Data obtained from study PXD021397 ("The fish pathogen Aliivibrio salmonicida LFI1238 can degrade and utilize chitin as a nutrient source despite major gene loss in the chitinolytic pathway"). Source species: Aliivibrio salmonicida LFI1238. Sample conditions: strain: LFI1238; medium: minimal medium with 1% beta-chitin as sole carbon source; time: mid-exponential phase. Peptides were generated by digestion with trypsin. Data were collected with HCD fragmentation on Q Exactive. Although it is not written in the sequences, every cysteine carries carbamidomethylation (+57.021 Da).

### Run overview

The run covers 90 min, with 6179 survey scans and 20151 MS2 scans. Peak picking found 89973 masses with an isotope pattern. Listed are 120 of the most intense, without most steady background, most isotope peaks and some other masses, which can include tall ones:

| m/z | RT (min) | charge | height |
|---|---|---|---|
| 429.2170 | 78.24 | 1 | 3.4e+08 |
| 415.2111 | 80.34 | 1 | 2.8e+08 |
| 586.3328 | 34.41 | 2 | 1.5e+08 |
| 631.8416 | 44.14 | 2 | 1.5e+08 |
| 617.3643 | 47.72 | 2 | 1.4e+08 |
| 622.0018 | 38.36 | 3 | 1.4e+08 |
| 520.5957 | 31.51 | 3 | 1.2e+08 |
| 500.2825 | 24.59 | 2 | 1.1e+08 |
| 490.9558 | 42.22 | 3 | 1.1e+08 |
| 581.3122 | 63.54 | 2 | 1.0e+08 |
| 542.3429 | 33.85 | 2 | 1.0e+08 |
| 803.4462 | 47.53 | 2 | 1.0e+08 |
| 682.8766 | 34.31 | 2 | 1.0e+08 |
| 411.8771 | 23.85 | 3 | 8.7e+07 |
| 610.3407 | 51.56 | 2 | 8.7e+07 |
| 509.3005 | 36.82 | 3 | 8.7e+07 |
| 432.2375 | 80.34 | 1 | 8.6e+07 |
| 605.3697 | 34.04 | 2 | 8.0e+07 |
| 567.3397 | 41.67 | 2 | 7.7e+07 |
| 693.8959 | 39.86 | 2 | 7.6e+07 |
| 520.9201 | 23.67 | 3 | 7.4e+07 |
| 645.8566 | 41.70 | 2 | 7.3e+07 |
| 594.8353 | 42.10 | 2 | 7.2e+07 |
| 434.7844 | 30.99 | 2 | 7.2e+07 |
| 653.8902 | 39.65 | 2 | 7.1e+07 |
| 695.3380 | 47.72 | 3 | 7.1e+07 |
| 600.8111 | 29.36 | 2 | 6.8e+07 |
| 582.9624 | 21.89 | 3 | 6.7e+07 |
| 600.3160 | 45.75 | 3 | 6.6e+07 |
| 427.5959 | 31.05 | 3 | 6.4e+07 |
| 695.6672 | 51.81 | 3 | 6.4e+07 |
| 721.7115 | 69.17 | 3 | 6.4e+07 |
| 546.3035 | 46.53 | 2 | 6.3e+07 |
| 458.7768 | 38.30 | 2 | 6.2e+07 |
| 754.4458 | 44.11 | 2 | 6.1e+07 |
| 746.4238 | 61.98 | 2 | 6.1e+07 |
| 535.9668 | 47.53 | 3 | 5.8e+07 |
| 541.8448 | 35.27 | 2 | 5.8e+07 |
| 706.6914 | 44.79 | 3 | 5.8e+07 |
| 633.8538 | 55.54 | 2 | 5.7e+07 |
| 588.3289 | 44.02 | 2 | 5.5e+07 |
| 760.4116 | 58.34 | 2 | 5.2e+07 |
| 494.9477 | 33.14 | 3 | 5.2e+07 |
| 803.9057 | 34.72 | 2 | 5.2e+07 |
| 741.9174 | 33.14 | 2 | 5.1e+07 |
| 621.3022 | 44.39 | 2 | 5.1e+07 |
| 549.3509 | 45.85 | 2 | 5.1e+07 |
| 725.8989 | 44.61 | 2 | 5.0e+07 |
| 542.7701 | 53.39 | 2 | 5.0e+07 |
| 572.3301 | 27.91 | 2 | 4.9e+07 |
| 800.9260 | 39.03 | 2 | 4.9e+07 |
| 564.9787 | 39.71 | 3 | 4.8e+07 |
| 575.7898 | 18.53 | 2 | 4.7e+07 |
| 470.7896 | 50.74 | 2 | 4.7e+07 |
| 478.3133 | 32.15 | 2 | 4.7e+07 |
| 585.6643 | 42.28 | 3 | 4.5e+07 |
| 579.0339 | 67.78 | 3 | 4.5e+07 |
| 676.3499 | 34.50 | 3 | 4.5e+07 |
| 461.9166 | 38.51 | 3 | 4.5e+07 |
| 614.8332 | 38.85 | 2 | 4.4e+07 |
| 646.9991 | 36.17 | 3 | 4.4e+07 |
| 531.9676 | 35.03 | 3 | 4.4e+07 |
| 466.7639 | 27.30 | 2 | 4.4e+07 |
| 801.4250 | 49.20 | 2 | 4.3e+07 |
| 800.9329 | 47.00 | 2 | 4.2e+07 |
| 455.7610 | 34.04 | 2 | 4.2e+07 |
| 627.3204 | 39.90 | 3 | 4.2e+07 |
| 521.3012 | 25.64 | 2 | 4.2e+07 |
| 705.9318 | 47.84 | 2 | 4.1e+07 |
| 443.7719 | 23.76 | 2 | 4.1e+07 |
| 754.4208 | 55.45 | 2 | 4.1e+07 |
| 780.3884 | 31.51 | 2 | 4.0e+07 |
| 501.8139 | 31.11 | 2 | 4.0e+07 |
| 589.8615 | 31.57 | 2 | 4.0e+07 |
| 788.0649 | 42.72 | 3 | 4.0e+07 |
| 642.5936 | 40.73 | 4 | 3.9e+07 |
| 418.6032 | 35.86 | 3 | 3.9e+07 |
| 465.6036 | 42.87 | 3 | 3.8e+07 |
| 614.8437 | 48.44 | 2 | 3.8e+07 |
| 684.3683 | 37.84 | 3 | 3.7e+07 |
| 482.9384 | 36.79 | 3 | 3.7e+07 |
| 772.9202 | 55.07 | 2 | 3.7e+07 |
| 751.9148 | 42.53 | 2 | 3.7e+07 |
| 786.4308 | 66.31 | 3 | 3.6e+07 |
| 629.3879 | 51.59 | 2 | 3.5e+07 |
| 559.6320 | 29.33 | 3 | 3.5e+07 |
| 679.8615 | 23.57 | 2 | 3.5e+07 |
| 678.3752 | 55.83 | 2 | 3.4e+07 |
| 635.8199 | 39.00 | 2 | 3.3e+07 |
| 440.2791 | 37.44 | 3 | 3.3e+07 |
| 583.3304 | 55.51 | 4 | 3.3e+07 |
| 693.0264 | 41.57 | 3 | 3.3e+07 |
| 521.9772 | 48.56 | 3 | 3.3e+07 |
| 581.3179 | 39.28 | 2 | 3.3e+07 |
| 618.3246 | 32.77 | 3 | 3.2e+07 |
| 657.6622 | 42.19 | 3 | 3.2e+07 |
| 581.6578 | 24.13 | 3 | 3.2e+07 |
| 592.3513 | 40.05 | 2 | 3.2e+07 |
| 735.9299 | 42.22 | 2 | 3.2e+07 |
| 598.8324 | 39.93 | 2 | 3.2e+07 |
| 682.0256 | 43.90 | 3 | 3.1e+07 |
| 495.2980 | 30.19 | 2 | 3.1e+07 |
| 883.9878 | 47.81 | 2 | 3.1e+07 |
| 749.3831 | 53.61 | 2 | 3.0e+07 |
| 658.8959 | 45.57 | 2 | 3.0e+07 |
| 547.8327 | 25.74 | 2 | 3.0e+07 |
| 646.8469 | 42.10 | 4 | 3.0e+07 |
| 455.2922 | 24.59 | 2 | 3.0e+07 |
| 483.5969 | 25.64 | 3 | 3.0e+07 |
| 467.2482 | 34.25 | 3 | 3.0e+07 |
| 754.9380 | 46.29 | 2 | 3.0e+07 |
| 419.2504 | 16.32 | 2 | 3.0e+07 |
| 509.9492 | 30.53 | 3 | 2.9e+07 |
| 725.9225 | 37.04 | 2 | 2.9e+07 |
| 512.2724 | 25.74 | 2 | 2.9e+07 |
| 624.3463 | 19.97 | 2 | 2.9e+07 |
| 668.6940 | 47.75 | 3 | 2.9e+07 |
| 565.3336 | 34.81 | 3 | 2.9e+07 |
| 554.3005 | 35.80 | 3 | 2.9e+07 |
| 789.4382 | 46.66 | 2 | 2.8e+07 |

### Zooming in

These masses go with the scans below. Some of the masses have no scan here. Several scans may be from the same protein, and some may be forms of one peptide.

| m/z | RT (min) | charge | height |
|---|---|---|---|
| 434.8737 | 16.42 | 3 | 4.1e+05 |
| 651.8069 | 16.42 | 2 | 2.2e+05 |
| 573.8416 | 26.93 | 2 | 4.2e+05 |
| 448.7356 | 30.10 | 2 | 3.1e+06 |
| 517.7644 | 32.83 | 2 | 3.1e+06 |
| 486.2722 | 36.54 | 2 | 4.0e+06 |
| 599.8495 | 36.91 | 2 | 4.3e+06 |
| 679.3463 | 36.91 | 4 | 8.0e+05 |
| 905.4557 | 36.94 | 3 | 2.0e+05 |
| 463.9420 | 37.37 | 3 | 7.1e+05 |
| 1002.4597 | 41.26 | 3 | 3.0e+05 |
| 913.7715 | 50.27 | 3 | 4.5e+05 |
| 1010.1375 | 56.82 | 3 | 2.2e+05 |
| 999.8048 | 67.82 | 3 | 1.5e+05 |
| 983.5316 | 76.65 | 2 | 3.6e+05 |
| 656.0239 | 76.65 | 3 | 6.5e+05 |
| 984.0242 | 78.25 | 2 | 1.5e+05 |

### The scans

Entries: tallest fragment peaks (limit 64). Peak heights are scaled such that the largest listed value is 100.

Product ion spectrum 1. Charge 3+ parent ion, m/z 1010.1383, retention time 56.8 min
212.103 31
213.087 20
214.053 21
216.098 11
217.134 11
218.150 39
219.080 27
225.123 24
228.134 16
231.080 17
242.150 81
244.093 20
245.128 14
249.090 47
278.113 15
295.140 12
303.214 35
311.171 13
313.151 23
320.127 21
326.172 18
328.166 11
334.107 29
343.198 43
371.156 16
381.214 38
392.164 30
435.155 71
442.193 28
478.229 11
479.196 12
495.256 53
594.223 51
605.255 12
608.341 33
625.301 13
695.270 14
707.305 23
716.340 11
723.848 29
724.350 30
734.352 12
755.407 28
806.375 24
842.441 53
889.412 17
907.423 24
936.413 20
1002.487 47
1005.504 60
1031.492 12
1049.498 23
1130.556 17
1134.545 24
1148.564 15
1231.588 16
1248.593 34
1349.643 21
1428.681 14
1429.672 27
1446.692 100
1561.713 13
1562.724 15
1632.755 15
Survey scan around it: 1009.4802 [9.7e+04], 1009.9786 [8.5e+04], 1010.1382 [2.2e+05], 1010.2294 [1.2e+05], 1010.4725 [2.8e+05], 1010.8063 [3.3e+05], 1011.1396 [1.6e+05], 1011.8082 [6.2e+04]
Likeliest peptide: LQTPFM(+15.99)SDLVTM(+15.99)ADPTNEYSFLNYAK [99%]
From: Siderophore biosynthetis protein (iucD, B6EP93)
Peak labels:
- 1446.692: y12
- 242.150: b2
- 435.155: internal TM(+15.99)AD
- 1005.504: y8
- 495.256: y4
- 842.441: y7
- 594.223: internal PFM(+15.99)SD
- 249.090: internal TM(+15.99)
- 343.198: b3
- 218.150: y2
- 381.214: y3
- 1248.593: y10
- 608.341: y5
- 724.350: y12++ M+1
- 392.164: internal PFM(+15.99)
- 723.848: y12++
- 334.107: internal M(+15.99)AD
- 442.193: internal PTNE
- 755.407: y6
- 219.080: internal M(+15.99)A
- 1429.672: y12-NH3
- 225.123: b2-NH3
- 1134.545: y9
- 313.151: internal PTN
- 707.305: internal PFM(+15.99)SDL
- 1049.498: b9
- 320.127: internal TM(+15.99)A
- 1349.643: y11
- 213.087: internal DP
- 244.093: internal NE
- 936.413: b8
- 326.172: b3-NH3
- 231.080: internal TM(+15.99)-H2O
- 1130.556: b10-H2O
- 228.134: internal LN
- 278.113: internal NY
- 1148.564: b10
- 1632.755: y14
- 1562.724: y13 M+1
- 1428.681: y12-H2O
- 245.128: internal PF
- 1561.713: y13
- 1031.492: b9-H2O
- 479.196: internal PFM(+15.99)S
- 295.140: internal PTN-H2O
- 734.352: b6
- 605.255: internal PTNEY
- 716.340: b6-H2O
- 478.229: y4-NH3
- 216.098: internal TN
- 217.134: internal PF-CO

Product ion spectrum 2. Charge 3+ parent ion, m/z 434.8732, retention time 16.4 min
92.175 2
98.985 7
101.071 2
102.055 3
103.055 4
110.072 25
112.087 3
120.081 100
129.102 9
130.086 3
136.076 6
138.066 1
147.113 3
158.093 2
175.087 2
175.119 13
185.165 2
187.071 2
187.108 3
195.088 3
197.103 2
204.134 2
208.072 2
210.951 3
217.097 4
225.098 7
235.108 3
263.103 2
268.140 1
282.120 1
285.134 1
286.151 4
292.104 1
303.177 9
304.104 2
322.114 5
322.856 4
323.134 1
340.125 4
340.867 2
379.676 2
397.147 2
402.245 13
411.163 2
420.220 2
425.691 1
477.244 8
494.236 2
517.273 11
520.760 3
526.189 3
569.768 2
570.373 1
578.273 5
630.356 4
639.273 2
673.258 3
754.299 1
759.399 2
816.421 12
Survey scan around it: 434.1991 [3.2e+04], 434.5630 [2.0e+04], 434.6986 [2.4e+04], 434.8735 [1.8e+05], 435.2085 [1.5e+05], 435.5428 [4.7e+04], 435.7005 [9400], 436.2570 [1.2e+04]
Likeliest peptide: FDSHGELDVQR [99%]
From: Siderophore biosynthetis protein (iucD, B6EP93)
Peak labels:
- 120.081: imm. F
- 110.072: imm. H
- 175.119: y1
- 402.245: y3
- 816.421: y7
- 517.273: y4
- 303.177: y2
- 477.244: y8++
- 225.098: internal SH
- 578.273: y10++
- 322.114: internal DSH-H2O
- 630.356: y5
- 340.125: internal DSH
- 286.151: y2-NH3
- 520.760: y9++
- 235.108: a2
- 195.088: internal HG
- 673.258: b6
- 112.087: imm. R-NH3
- 102.055: imm. E
- 158.093: y1-NH3
- 759.399: y6
- 197.103: internal SH-CO
- 187.071: internal GE
- 411.163: internal SHGE
- 263.103: b2
- 397.147: internal DSHG
- 101.071: imm. Q
- 282.120: internal SHG

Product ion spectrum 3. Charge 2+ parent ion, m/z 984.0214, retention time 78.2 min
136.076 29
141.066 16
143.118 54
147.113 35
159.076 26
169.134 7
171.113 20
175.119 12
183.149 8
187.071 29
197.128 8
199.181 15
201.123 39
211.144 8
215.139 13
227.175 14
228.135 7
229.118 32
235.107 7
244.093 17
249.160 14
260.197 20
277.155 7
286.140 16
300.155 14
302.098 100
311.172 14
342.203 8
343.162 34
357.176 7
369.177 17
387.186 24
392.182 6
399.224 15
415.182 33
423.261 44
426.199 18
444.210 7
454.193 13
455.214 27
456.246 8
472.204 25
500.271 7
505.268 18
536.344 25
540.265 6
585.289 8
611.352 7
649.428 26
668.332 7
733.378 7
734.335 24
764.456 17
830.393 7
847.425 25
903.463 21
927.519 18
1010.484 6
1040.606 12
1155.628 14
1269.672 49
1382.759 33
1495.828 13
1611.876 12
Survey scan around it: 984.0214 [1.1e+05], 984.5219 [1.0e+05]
Likeliest peptide: GIN(+0.98)ADLINDIYDLLYIK [99%]
From: Siderophore biosynthetis protein (iucD, B6EP93)
Peak labels:
- 302.098: internal N(+0.98)AD
- 143.118: a2
- 1269.672: y10
- 423.261: y3
- 147.113: y1
- 343.162: internal IND
- 415.182: internal IN(+0.98)AD
- 1382.759: y11
- 136.076: imm. Y
- 649.428: y5
- 536.344: y4
- 472.204: b5
- 171.113: b2
- 260.197: y2
- 927.519: y7
- 505.268: internal IYDL
- 764.456: y6
- 286.140: b3
- 1155.628: y9
- 300.155: internal IN(+0.98)A
- 1495.828: y12
- 454.193: b5-H2O
- 1040.606: y8
- 585.289: b6
- 342.203: internal DLI
- 456.246: internal DLIN
- 444.210: a5
- 357.176: b4
- 392.182: internal DIY

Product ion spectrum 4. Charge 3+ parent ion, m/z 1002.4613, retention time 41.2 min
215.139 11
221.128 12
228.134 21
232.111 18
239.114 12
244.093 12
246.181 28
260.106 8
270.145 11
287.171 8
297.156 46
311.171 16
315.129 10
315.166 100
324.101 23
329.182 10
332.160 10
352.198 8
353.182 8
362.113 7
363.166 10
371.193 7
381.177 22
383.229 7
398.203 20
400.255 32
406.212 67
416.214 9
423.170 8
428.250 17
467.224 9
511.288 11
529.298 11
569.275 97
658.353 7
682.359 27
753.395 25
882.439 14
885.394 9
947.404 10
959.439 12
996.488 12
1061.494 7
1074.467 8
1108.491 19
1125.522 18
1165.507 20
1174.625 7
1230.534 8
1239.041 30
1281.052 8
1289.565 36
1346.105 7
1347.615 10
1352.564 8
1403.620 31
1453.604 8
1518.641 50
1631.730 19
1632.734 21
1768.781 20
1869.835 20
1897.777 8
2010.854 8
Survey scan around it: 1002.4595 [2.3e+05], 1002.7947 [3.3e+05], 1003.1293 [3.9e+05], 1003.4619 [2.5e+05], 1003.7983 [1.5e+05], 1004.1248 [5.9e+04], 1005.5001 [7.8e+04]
Likeliest peptide: LSNLTFNSCVTHIDYDENEAIYCVK [99%]
From: Siderophore biosynthetis protein (iucD, B6EP93)
Peak labels:
- 315.166: b3
- 569.275: y4
- 406.212: y3
- 1518.641: y12
- 297.156: b3-H2O
- 1289.565: y21++
- 400.255: a4
- 1403.620: y11
- 1239.041: y20++
- 246.181: y2
- 682.359: y5
- 753.395: y6
- 324.101: internal YC
- 228.134: internal NL
- 1632.734: y13 M+1
- 1768.781: y14
- 1165.507: y19++
- 1869.835: y15
- 1631.730: y13
- 1108.491: y18++
- 232.111: internal CV-CO
- 1125.522: y9
- 428.250: b4
- 311.171: internal NLT-H2O
- 882.439: y7
- 239.114: internal TH
- 996.488: y8
- 244.093: internal EN
- 215.139: internal LT
- 529.298: b5
- 511.288: b5-H2O
- 329.182: internal NLT
- 315.129: internal NEA
- 363.166: internal TFN
- 416.214: internal SNLT
- 467.224: internal THID
- 352.198: internal THI
- 423.170: internal YCV
- 260.106: internal CV
- 1281.052: y21-NH3++
- 287.171: a3
- 1230.534: y20-NH3++
- 362.113: internal NSC
- 1346.105: y22++
- 658.353: b6-H2O

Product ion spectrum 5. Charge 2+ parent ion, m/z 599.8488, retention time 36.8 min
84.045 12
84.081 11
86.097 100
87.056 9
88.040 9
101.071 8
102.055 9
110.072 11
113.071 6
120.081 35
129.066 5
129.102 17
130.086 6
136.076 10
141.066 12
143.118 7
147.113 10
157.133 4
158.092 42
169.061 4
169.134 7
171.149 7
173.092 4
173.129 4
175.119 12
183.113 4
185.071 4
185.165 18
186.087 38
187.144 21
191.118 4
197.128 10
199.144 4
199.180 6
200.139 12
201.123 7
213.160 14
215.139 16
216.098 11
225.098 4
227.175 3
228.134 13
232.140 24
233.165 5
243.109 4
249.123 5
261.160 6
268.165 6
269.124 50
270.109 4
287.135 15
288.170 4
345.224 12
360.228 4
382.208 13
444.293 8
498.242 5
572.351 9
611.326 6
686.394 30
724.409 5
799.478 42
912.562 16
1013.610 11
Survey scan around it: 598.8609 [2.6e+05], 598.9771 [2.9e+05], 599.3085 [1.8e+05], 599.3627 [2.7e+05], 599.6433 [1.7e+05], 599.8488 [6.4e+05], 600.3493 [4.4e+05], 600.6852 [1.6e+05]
Likeliest peptide: NATILNQVLGR [99%]
From: Siderophore biosynthetis protein (iucD, B6EP93)
Peak labels:
- 86.097: imm. L/I
- 269.124: b3-H2O
- 158.092: a2
- 799.478: y7
- 186.087: b2
- 686.394: y6
- 232.140: y2
- 187.144: internal TI-CO
- 185.165: internal VL-CO
- 215.139: internal TI
- 912.562: y8
- 287.135: b3
- 213.160: internal VL
- 228.134: internal LN
- 382.208: b4-H2O
- 175.119: y1
- 200.139: internal LN-CO
- 345.224: y3
- 84.045: imm. Q-NH3
- 1013.610: y9
- 197.128: internal TI-H2O
- 87.056: a1
- 572.351: y5
- 444.293: y4
- 101.071: imm. Q
- 199.180: internal IL-CO
- 243.109: internal NQ
- 270.109: b3-NH3
- 169.061: b2-NH3
- 173.092: internal AT
- 227.175: internal IL

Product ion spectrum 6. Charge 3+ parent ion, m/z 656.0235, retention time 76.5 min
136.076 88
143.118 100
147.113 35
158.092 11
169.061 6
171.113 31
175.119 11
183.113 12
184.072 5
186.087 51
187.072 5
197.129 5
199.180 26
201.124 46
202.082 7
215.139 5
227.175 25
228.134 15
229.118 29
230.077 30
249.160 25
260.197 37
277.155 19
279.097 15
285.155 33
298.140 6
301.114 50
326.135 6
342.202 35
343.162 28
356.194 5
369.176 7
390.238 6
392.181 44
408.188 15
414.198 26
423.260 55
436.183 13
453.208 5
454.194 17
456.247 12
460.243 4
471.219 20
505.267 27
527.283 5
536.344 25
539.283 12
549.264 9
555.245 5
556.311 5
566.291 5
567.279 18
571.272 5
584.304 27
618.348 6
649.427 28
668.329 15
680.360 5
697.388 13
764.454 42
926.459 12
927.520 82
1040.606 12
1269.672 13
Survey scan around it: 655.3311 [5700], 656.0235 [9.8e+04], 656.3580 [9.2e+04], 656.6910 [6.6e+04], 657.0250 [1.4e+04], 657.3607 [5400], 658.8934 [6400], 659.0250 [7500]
Relative to scan 3, this peptide measures about 0.98 Da lighter. Shared peaks include scan 3's y2, y3, y4, y5, y6, y7, y8 and y10. Moved by the same mass: that scan's b3 to 285.155, b4 to 356.194, b5 to 471.219, b6 to 584.304.
Likeliest peptide: GINADLINDIYDLLYIK [99%]
From: Siderophore biosynthetis protein (iucD, B6EP93)
Peak labels:
- 143.118: a2
- 136.076: imm. Y
- 927.520: y7
- 423.260: y3
- 186.087: internal NA
- 301.114: internal NAD
- 201.124: internal DL-CO
- 392.181: internal DIY
- 764.454: y6
- 260.197: y2
- 147.113: y1
- 342.202: internal DLI
- 285.155: b3
- 171.113: b2
- 230.077: internal ND
- 229.118: internal DL
- 343.162: internal IND
- 649.427: y5
- 505.267: internal IYDL
- 584.304: b6
- 414.198: internal INAD
- 199.180: internal LI-CO
- 536.344: y4
- 249.160: internal IY-CO
- 227.175: internal LI
- 471.219: b5
- 277.155: internal IY
- 567.279: b6-NH3
- 454.194: b5-NH3
- 228.134: internal IN
- 279.097: internal YD
- 1269.672: y10
- 697.388: b7
- 456.247: internal DLIN
- 1040.606: y8
- 926.459: b9
- 158.092: internal NA-CO
- 202.082: internal ND-CO
- 390.238: internal LLY
- 680.360: b7-NH3
- 187.072: internal AD
- 566.291: b6-H2O
- 453.208: b5-H2O
- 356.194: b4
- 556.311: a6

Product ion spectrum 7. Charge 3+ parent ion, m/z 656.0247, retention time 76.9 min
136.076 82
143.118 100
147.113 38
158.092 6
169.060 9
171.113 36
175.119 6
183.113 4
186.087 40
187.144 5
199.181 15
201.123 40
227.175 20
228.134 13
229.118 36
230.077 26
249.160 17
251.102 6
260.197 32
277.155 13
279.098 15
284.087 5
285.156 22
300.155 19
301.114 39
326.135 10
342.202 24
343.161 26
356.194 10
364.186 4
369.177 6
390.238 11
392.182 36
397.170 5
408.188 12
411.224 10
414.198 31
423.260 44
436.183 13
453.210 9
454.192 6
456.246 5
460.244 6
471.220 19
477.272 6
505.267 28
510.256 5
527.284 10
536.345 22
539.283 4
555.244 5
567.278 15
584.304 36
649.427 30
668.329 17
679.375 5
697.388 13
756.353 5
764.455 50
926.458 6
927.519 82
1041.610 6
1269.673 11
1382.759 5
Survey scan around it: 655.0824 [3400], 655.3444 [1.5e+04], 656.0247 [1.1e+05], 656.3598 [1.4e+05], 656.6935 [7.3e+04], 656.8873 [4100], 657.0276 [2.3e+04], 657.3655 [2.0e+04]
The same precursor as scan 6 and at about the same time. Shared peaks include that scan's y1, y2, y3, y4, y5, y6, y7 and y10.
Likeliest peptide: GINADLINDIYDLLYIK [99%]
From: Siderophore biosynthetis protein (iucD, B6EP93)
Peak labels:
- 143.118: a2
- 136.076: imm. Y
- 927.519: y7
- 764.455: y6
- 423.260: y3
- 201.123: internal DL-CO
- 186.087: internal NA
- 301.114: internal NAD
- 147.113: y1
- 229.118: internal DL
- 392.182: internal DIY
- 171.113: b2
- 584.304: b6
- 260.197: y2
- 414.198: internal INAD
- 649.427: y5
- 505.267: internal IYDL
- 230.077: internal ND
- 343.161: internal IND
- 342.202: internal DLI
- 536.345: y4
- 285.156: b3
- 227.175: internal LI
- 300.155: internal ADL
- 471.220: b5
- 249.160: internal IY-CO
- 279.098: internal YD
- 567.278: b6-NH3
- 199.181: internal LI-CO
- 228.134: internal IN
- 277.155: internal IY
- 697.388: b7
- 390.238: internal LLY
- 1269.673: y10
- 356.194: b4
- 453.210: b5-H2O
- 926.458: b9
- 158.092: internal NA-CO
- 251.102: internal YD-CO
- 454.192: b5-NH3
- 456.246: internal DLIN
- 1382.759: y11
- 679.375: b7-H2O

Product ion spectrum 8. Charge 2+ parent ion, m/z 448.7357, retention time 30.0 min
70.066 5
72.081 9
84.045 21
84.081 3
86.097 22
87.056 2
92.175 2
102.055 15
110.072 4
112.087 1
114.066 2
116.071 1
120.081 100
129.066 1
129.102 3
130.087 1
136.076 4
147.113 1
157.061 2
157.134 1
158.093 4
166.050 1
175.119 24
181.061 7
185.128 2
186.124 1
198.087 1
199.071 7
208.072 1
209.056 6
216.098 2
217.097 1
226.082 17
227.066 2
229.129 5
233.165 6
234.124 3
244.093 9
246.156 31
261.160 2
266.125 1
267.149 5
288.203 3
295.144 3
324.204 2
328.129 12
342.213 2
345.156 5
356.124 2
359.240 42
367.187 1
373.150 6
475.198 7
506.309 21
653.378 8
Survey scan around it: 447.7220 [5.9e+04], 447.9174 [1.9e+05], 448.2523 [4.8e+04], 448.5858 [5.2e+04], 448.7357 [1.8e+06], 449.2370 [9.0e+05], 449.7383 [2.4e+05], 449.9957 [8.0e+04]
Likeliest peptide: ENFFLAR [99%]
From: Siderophore biosynthetis protein (iucD, B6EP93)
Peak labels:
- 120.081: imm. F
- 359.240: y3
- 246.156: y2
- 175.119: y1
- 86.097: imm. L/I
- 84.045: imm. E-H2O
- 506.309: y4
- 226.082: b2-H2O
- 102.055: a1
- 244.093: b2
- 653.378: y5
- 373.150: b3-H2O
- 233.165: internal FL-CO
- 267.149: internal FF-CO
- 229.129: y2-NH3
- 158.093: y1-NH3
- 295.144: internal FF
- 216.098: a2
- 227.066: b2-NH3
- 185.128: internal LA
- 342.213: y3-NH3
- 87.056: imm. N
- 261.160: internal FL
- 157.134: internal LA-CO
- 112.087: imm. R-NH3

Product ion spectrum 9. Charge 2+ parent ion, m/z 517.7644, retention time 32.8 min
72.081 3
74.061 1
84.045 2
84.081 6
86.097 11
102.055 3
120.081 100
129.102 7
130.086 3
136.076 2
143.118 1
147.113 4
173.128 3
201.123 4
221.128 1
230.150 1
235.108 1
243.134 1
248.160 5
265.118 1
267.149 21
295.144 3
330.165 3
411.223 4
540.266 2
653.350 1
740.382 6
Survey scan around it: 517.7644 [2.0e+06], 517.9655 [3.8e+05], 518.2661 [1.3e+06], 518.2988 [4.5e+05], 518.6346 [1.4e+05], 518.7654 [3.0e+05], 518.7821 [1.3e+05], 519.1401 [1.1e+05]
Likeliest peptide: FFSLEYTK [99%]
From: Siderophore biosynthetis protein (iucD, B6EP93)
Peak labels:
- 120.081: imm. F
- 267.149: a2
- 86.097: imm. L/I
- 129.102: y1-H2O
- 84.081: imm. K-NH3
- 740.382: y6
- 248.160: y2
- 147.113: y1
- 201.123: internal SL
- 411.223: y3
- 330.165: internal SLE
- 102.055: imm. E
- 173.128: internal SL-CO
- 295.144: b2
- 130.086: y1-NH3
- 136.076: imm. Y
- 540.266: y4
- 84.045: imm. E-H2O
- 230.150: y2-H2O
- 653.350: y5
- 265.118: internal YT
- 235.108: internal FS
- 74.061: imm. T
- 243.134: internal LE

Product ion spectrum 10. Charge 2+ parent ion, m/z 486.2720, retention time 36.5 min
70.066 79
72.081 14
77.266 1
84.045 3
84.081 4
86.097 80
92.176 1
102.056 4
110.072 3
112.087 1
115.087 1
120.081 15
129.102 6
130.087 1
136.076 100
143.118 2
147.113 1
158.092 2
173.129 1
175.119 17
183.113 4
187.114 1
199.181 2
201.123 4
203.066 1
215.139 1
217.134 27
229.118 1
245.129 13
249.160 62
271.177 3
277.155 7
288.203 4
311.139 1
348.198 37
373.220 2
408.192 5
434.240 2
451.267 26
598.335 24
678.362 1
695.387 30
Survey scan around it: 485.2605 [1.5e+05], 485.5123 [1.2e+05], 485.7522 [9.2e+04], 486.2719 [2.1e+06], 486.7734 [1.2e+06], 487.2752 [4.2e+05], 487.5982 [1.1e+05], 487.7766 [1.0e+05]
Likeliest peptide: LYPFYIR [99%]
From: Siderophore biosynthetis protein (iucD, B6EP93)
Peak labels:
- 136.076: imm. Y
- 86.097: imm. L/I
- 70.066: imm. P
- 249.160: a2
- 348.198: y5++
- 695.387: y5
- 217.134: internal PF-CO
- 451.267: y3
- 598.335: y4
- 175.119: y1
- 120.081: imm. F
- 245.129: internal PF
- 277.155: b2
- 408.192: internal YPF
- 288.203: y2
- 271.177: y2-NH3
- 434.240: y3-NH3
- 158.092: y1-NH3
- 678.362: y5-NH3
- 311.139: internal FY
- 112.087: imm. R-NH3

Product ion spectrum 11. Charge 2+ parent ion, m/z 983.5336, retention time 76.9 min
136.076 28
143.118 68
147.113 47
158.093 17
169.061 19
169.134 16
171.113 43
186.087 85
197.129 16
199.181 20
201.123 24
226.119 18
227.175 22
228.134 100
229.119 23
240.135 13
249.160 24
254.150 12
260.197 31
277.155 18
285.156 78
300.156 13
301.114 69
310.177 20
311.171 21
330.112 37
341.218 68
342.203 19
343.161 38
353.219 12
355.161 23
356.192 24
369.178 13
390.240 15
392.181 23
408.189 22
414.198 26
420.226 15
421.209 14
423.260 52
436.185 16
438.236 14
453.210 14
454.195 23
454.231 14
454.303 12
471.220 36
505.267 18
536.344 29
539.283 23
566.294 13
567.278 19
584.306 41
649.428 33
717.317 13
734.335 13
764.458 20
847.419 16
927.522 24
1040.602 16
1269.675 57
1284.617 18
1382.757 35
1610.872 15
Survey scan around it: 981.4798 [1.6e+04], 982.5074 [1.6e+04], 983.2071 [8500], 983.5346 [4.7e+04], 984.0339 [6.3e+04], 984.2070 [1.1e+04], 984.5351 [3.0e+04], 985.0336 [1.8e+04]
The same neutral mass as scan 7, at another charge and at about the same time. Recurring here: scan 7's y2, y3, y4, y5, y6, y7, y10 and y11.
Likeliest peptide: GINADLINDIYDLLYIK [99%]
From: Siderophore biosynthetis protein (iucD, B6EP93)
Peak labels:
- 228.134: internal IN
- 186.087: internal NA
- 285.156: b3
- 301.114: internal NAD
- 143.118: a2
- 341.218: internal LIN
- 1269.675: y10
- 423.260: y3
- 147.113: y1
- 171.113: b2
- 584.306: b6
- 343.161: internal IND
- 471.220: b5
- 1382.757: y11
- 649.428: y5
- 260.197: y2
- 536.344: y4
- 136.076: imm. Y
- 414.198: internal INAD
- 356.192: b4
- 249.160: internal IY-CO
- 201.123: internal DL-CO
- 927.522: y7
- 454.195: b5-NH3
- 229.119: internal DL
- 392.181: internal DIY
- 227.175: internal LI
- 199.181: internal LI-CO
- 764.458: y6
- 567.278: b6-NH3
- 342.203: internal DLI
- 505.267: internal IYDL
- 277.155: internal IY
- 158.093: internal NA-CO
- 1040.602: y8
- 1610.872: y13
- 390.240: internal LLY
- 453.210: b5-H2O
- 566.294: b6-H2O
- 300.156: internal ADL

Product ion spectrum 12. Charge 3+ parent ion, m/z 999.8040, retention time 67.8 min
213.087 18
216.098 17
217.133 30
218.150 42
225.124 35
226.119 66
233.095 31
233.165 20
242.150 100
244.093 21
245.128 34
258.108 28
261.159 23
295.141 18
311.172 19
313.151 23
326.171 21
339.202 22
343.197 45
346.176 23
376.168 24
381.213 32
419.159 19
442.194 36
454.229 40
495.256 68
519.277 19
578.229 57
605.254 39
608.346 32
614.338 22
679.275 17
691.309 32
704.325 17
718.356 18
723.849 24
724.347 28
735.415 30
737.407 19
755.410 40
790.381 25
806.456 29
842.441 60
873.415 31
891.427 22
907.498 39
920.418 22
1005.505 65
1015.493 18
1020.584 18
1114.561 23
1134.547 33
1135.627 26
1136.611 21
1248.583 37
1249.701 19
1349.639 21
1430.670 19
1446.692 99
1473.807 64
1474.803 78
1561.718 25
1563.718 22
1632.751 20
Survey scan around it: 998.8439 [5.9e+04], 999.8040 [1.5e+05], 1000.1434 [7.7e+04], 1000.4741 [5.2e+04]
Likeliest peptide: LQTPFMSDLVTMADPTNEYSFLNYAK isolated at M+1 [99%]
From: Siderophore biosynthetis protein (iucD, B6EP93)
Peak labels:
- 242.150: b2
- 1446.692: y12
- 495.256: y4
- 1005.505: y8
- 842.441: y7
- 578.229: internal PFMSD
- 343.197: b3
- 218.150: y2
- 755.410: y6
- 605.254: internal PTNEY
- 1248.583: y10
- 442.194: internal PTNE
- 225.124: b2-NH3
- 245.128: internal PF
- 1134.547: y9
- 608.346: y5
- 691.309: internal PFMSDL
- 381.213: y3
- 233.095: internal TM
- 217.133: internal PF-CO
- 724.347: y12++ M+1
- 1561.718: y13
- 723.849: y12++
- 376.168: internal PFM
- 346.176: internal TPF
- 313.151: internal PTN
- 261.159: internal FL
- 1114.561: b10-H2O
- 920.418: b8
- 1349.639: y11
- 244.093: internal NE
- 326.171: b3-NH3
- 1632.751: y14
- 233.165: internal FL-CO
- 419.159: internal TMAD
- 1015.493: b9-H2O
- 295.141: internal PTN-H2O
- 213.087: internal DP
- 718.356: b6
- 216.098: internal TN

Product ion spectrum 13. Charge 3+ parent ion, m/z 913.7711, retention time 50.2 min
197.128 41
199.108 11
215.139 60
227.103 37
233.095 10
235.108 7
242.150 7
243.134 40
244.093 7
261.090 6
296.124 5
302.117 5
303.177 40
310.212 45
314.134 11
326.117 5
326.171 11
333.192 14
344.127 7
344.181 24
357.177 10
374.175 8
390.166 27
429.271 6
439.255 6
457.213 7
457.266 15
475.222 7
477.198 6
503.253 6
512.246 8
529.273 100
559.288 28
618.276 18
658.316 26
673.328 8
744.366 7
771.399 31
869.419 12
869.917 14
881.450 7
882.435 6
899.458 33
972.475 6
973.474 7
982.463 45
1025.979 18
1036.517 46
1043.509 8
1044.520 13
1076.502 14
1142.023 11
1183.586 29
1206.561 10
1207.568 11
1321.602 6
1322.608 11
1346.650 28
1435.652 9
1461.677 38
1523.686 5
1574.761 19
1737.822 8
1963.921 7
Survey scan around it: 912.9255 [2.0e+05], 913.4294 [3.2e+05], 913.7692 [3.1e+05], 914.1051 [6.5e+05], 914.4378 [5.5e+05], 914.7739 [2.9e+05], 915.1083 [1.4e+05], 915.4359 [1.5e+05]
Likeliest peptide: LTLEMTSPEYIDYFHQLEPEQR [99%]
From: Siderophore biosynthetis protein (iucD, B6EP93)
Peak labels:
- 529.273: y4
- 215.139: b2
- 1036.517: y8
- 310.212: b3-H2O
- 982.463: y15++
- 197.128: b2-H2O
- 303.177: y2
- 243.134: internal LE
- 1461.677: y11
- 227.103: internal PE
- 899.458: y7
- 771.399: y6
- 1183.586: y9
- 1346.650: y10
- 390.166: internal PEY
- 658.316: y5
- 344.181: internal TLE
- 1574.761: y12
- 1025.979: y16++
- 618.276: internal PEYID
- 457.266: b4
- 1076.502: y17++
- 869.917: y13++ M+1
- 869.419: y13++
- 326.171: internal TLE-H2O
- 199.108: internal PE-CO
- 314.134: internal SPE
- 1142.023: y18++
- 233.095: internal MT
- 374.175: internal LEM
- 512.246: y4-NH3
- 1737.822: y13
- 881.450: y7-H2O
- 475.222: internal TLEM
- 1963.921: y15
- 882.435: y7-NH3
- 503.253: internal PEYI
- 477.198: internal SPEY
- 439.255: b4-H2O
- 261.090: internal EM
- 429.271: a4
- 296.124: internal SPE-H2O
Another precursor seems to contribute: LGADFDYADLANPEWK/2 at m/z 912.93, with b3 242.150, y2 333.192, b4 357.177, y4 559.288, y5 673.328, y6 744.366, y8 972.475, y9 1043.509, y11 1321.602

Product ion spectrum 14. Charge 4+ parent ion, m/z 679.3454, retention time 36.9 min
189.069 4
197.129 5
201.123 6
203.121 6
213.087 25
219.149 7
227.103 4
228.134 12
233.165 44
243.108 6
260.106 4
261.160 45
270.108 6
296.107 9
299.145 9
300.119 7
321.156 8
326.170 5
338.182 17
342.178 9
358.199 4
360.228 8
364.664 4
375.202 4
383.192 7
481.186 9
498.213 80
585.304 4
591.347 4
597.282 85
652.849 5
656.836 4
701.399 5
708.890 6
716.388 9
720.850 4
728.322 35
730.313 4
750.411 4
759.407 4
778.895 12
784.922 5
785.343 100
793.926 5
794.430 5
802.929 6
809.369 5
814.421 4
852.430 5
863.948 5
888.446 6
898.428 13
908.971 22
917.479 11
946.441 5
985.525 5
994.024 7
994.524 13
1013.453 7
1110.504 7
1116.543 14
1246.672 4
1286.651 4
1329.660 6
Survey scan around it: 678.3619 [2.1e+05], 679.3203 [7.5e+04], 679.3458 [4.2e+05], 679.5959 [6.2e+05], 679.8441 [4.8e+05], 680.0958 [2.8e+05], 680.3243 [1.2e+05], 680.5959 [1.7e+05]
Likeliest peptide: IFVQNVGLHTHGLTSPDLGMVCYR [99%]
From: Siderophore biosynthetis protein (iucD, B6EP93)
Peak labels:
- 785.343: y6
- 597.282: y4
- 498.213: y3
- 261.160: b2
- 233.165: a2
- 728.322: y5
- 213.087: internal PD
- 908.971: b17++
- 338.182: y2
- 898.428: y7
- 994.524: b19++ M+1
- 228.134: internal VQ
- 481.186: y3-NH3
- 299.145: y4++
- 342.178: internal VQN
- 360.228: b3
- 321.156: y2-NH3
- 994.024: b19++
- 1110.504: y9
- 300.119: internal SPD
- 1013.453: y8
- 383.192: internal PDLG
- 243.108: internal QN
- 708.890: b13++
- 802.929: b15++
- 794.430: b15-H2O++ M+1
- 793.926: b15-H2O++
- 326.170: internal PDL
- 701.399: b6
- 189.069: internal GM
- 364.664: y5++
- 585.304: b5-NH3
- 375.202: internal FVQ
- 1246.672: b11
- 750.411: b14-H2O++
- 260.106: internal VC
- 759.407: b14++

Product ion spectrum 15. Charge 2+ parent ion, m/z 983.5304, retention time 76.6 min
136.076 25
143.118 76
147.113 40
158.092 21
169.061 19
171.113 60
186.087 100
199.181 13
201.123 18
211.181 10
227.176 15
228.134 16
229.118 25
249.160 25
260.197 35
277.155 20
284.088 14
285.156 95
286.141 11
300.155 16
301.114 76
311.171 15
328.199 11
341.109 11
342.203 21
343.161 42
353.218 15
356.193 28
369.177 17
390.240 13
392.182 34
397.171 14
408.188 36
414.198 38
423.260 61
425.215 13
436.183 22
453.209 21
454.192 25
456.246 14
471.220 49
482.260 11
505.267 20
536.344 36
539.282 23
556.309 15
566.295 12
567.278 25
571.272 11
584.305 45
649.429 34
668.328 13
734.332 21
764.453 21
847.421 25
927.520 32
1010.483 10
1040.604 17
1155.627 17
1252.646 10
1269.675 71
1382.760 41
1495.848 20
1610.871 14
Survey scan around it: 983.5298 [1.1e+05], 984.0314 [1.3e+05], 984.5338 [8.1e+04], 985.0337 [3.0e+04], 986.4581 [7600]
The same neutral mass as scan 6, in a different charge state and at about the same time. Recurring here: scan 6's y2, y3, y4, y5, y6, y7, y8 and y10.
Likeliest peptide: GINADLINDIYDLLYIK [99%]
From: Siderophore biosynthetis protein (iucD, B6EP93)
Peak labels:
- 186.087: internal NA
- 285.156: b3
- 301.114: internal NAD
- 143.118: a2
- 1269.675: y10
- 423.260: y3
- 171.113: b2
- 471.220: b5
- 584.305: b6
- 343.161: internal IND
- 1382.760: y11
- 147.113: y1
- 414.198: internal INAD
- 536.344: y4
- 260.197: y2
- 392.182: internal DIY
- 649.429: y5
- 927.520: y7
- 356.193: b4
- 454.192: b5-NH3
- 567.278: b6-NH3
- 229.118: internal DL
- 136.076: imm. Y
- 249.160: internal IY-CO
- 764.453: y6
- 453.209: b5-H2O
- 158.092: internal NA-CO
- 342.203: internal DLI
- 1495.848: y12
- 505.267: internal IYDL
- 277.155: internal IY
- 201.123: internal DL-CO
- 1155.627: y9
- 1040.604: y8
- 300.155: internal ADL
- 228.134: internal IN
- 227.176: internal LI
- 556.309: a6
- 456.246: internal DLIN
- 1610.871: y13
- 390.240: internal LLY
- 199.181: internal LI-CO
- 566.295: b6-H2O
- 328.199: a4
- 1252.646: y10-NH3

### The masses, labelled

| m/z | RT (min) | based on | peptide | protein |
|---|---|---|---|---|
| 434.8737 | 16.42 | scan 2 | FDSHGELDVQR | iucD |
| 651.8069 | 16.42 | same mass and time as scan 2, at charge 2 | FDSHGELDVQR | iucD |
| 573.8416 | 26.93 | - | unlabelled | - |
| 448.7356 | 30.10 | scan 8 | ENFFLAR | iucD |
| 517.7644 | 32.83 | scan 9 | FFSLEYTK | iucD |
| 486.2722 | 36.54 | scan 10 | LYPFYIR | iucD |
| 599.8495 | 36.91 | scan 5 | NATILNQVLGR | iucD |
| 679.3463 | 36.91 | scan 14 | IFVQNVGLHTHGLTSPDLGMVCYR | iucD |
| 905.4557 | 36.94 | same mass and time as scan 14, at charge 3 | IFVQNVGLHTHGLTSPDLGMVCYR | iucD |
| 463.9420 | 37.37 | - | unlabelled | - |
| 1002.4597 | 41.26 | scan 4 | LSNLTFNSCVTHIDYDENEAIYCVK | iucD |
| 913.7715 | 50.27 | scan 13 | LTLEMTSPEYIDYFHQLEPEQR | iucD |
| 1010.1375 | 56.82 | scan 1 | LQTPFM(+15.99)SDLVTM(+15.99)ADPTNEYSFLNYAK | iucD |
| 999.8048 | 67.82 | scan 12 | LQTPFMSDLVTMADPTNEYSFLNYAK isolated at M+1 | iucD |
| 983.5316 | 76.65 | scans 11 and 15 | GINADLINDIYDLLYIK | iucD |
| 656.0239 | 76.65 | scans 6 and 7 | GINADLINDIYDLLYIK | iucD |
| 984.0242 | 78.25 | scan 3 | GIN(+0.98)ADLINDIYDLLYIK | iucD |

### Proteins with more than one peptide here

- Scans 1, 2, 3, 4, 5, 6, 7, 8, 9, 10, 11, 12, 13, 14 and 15: 10 peptides of Siderophore biosynthetis protein (iucD, B6EP93). These scans cover residues 54-79, 84-97, 111-135, 228-257, 270-286, 355-365 and 375-409 of its 442 residues.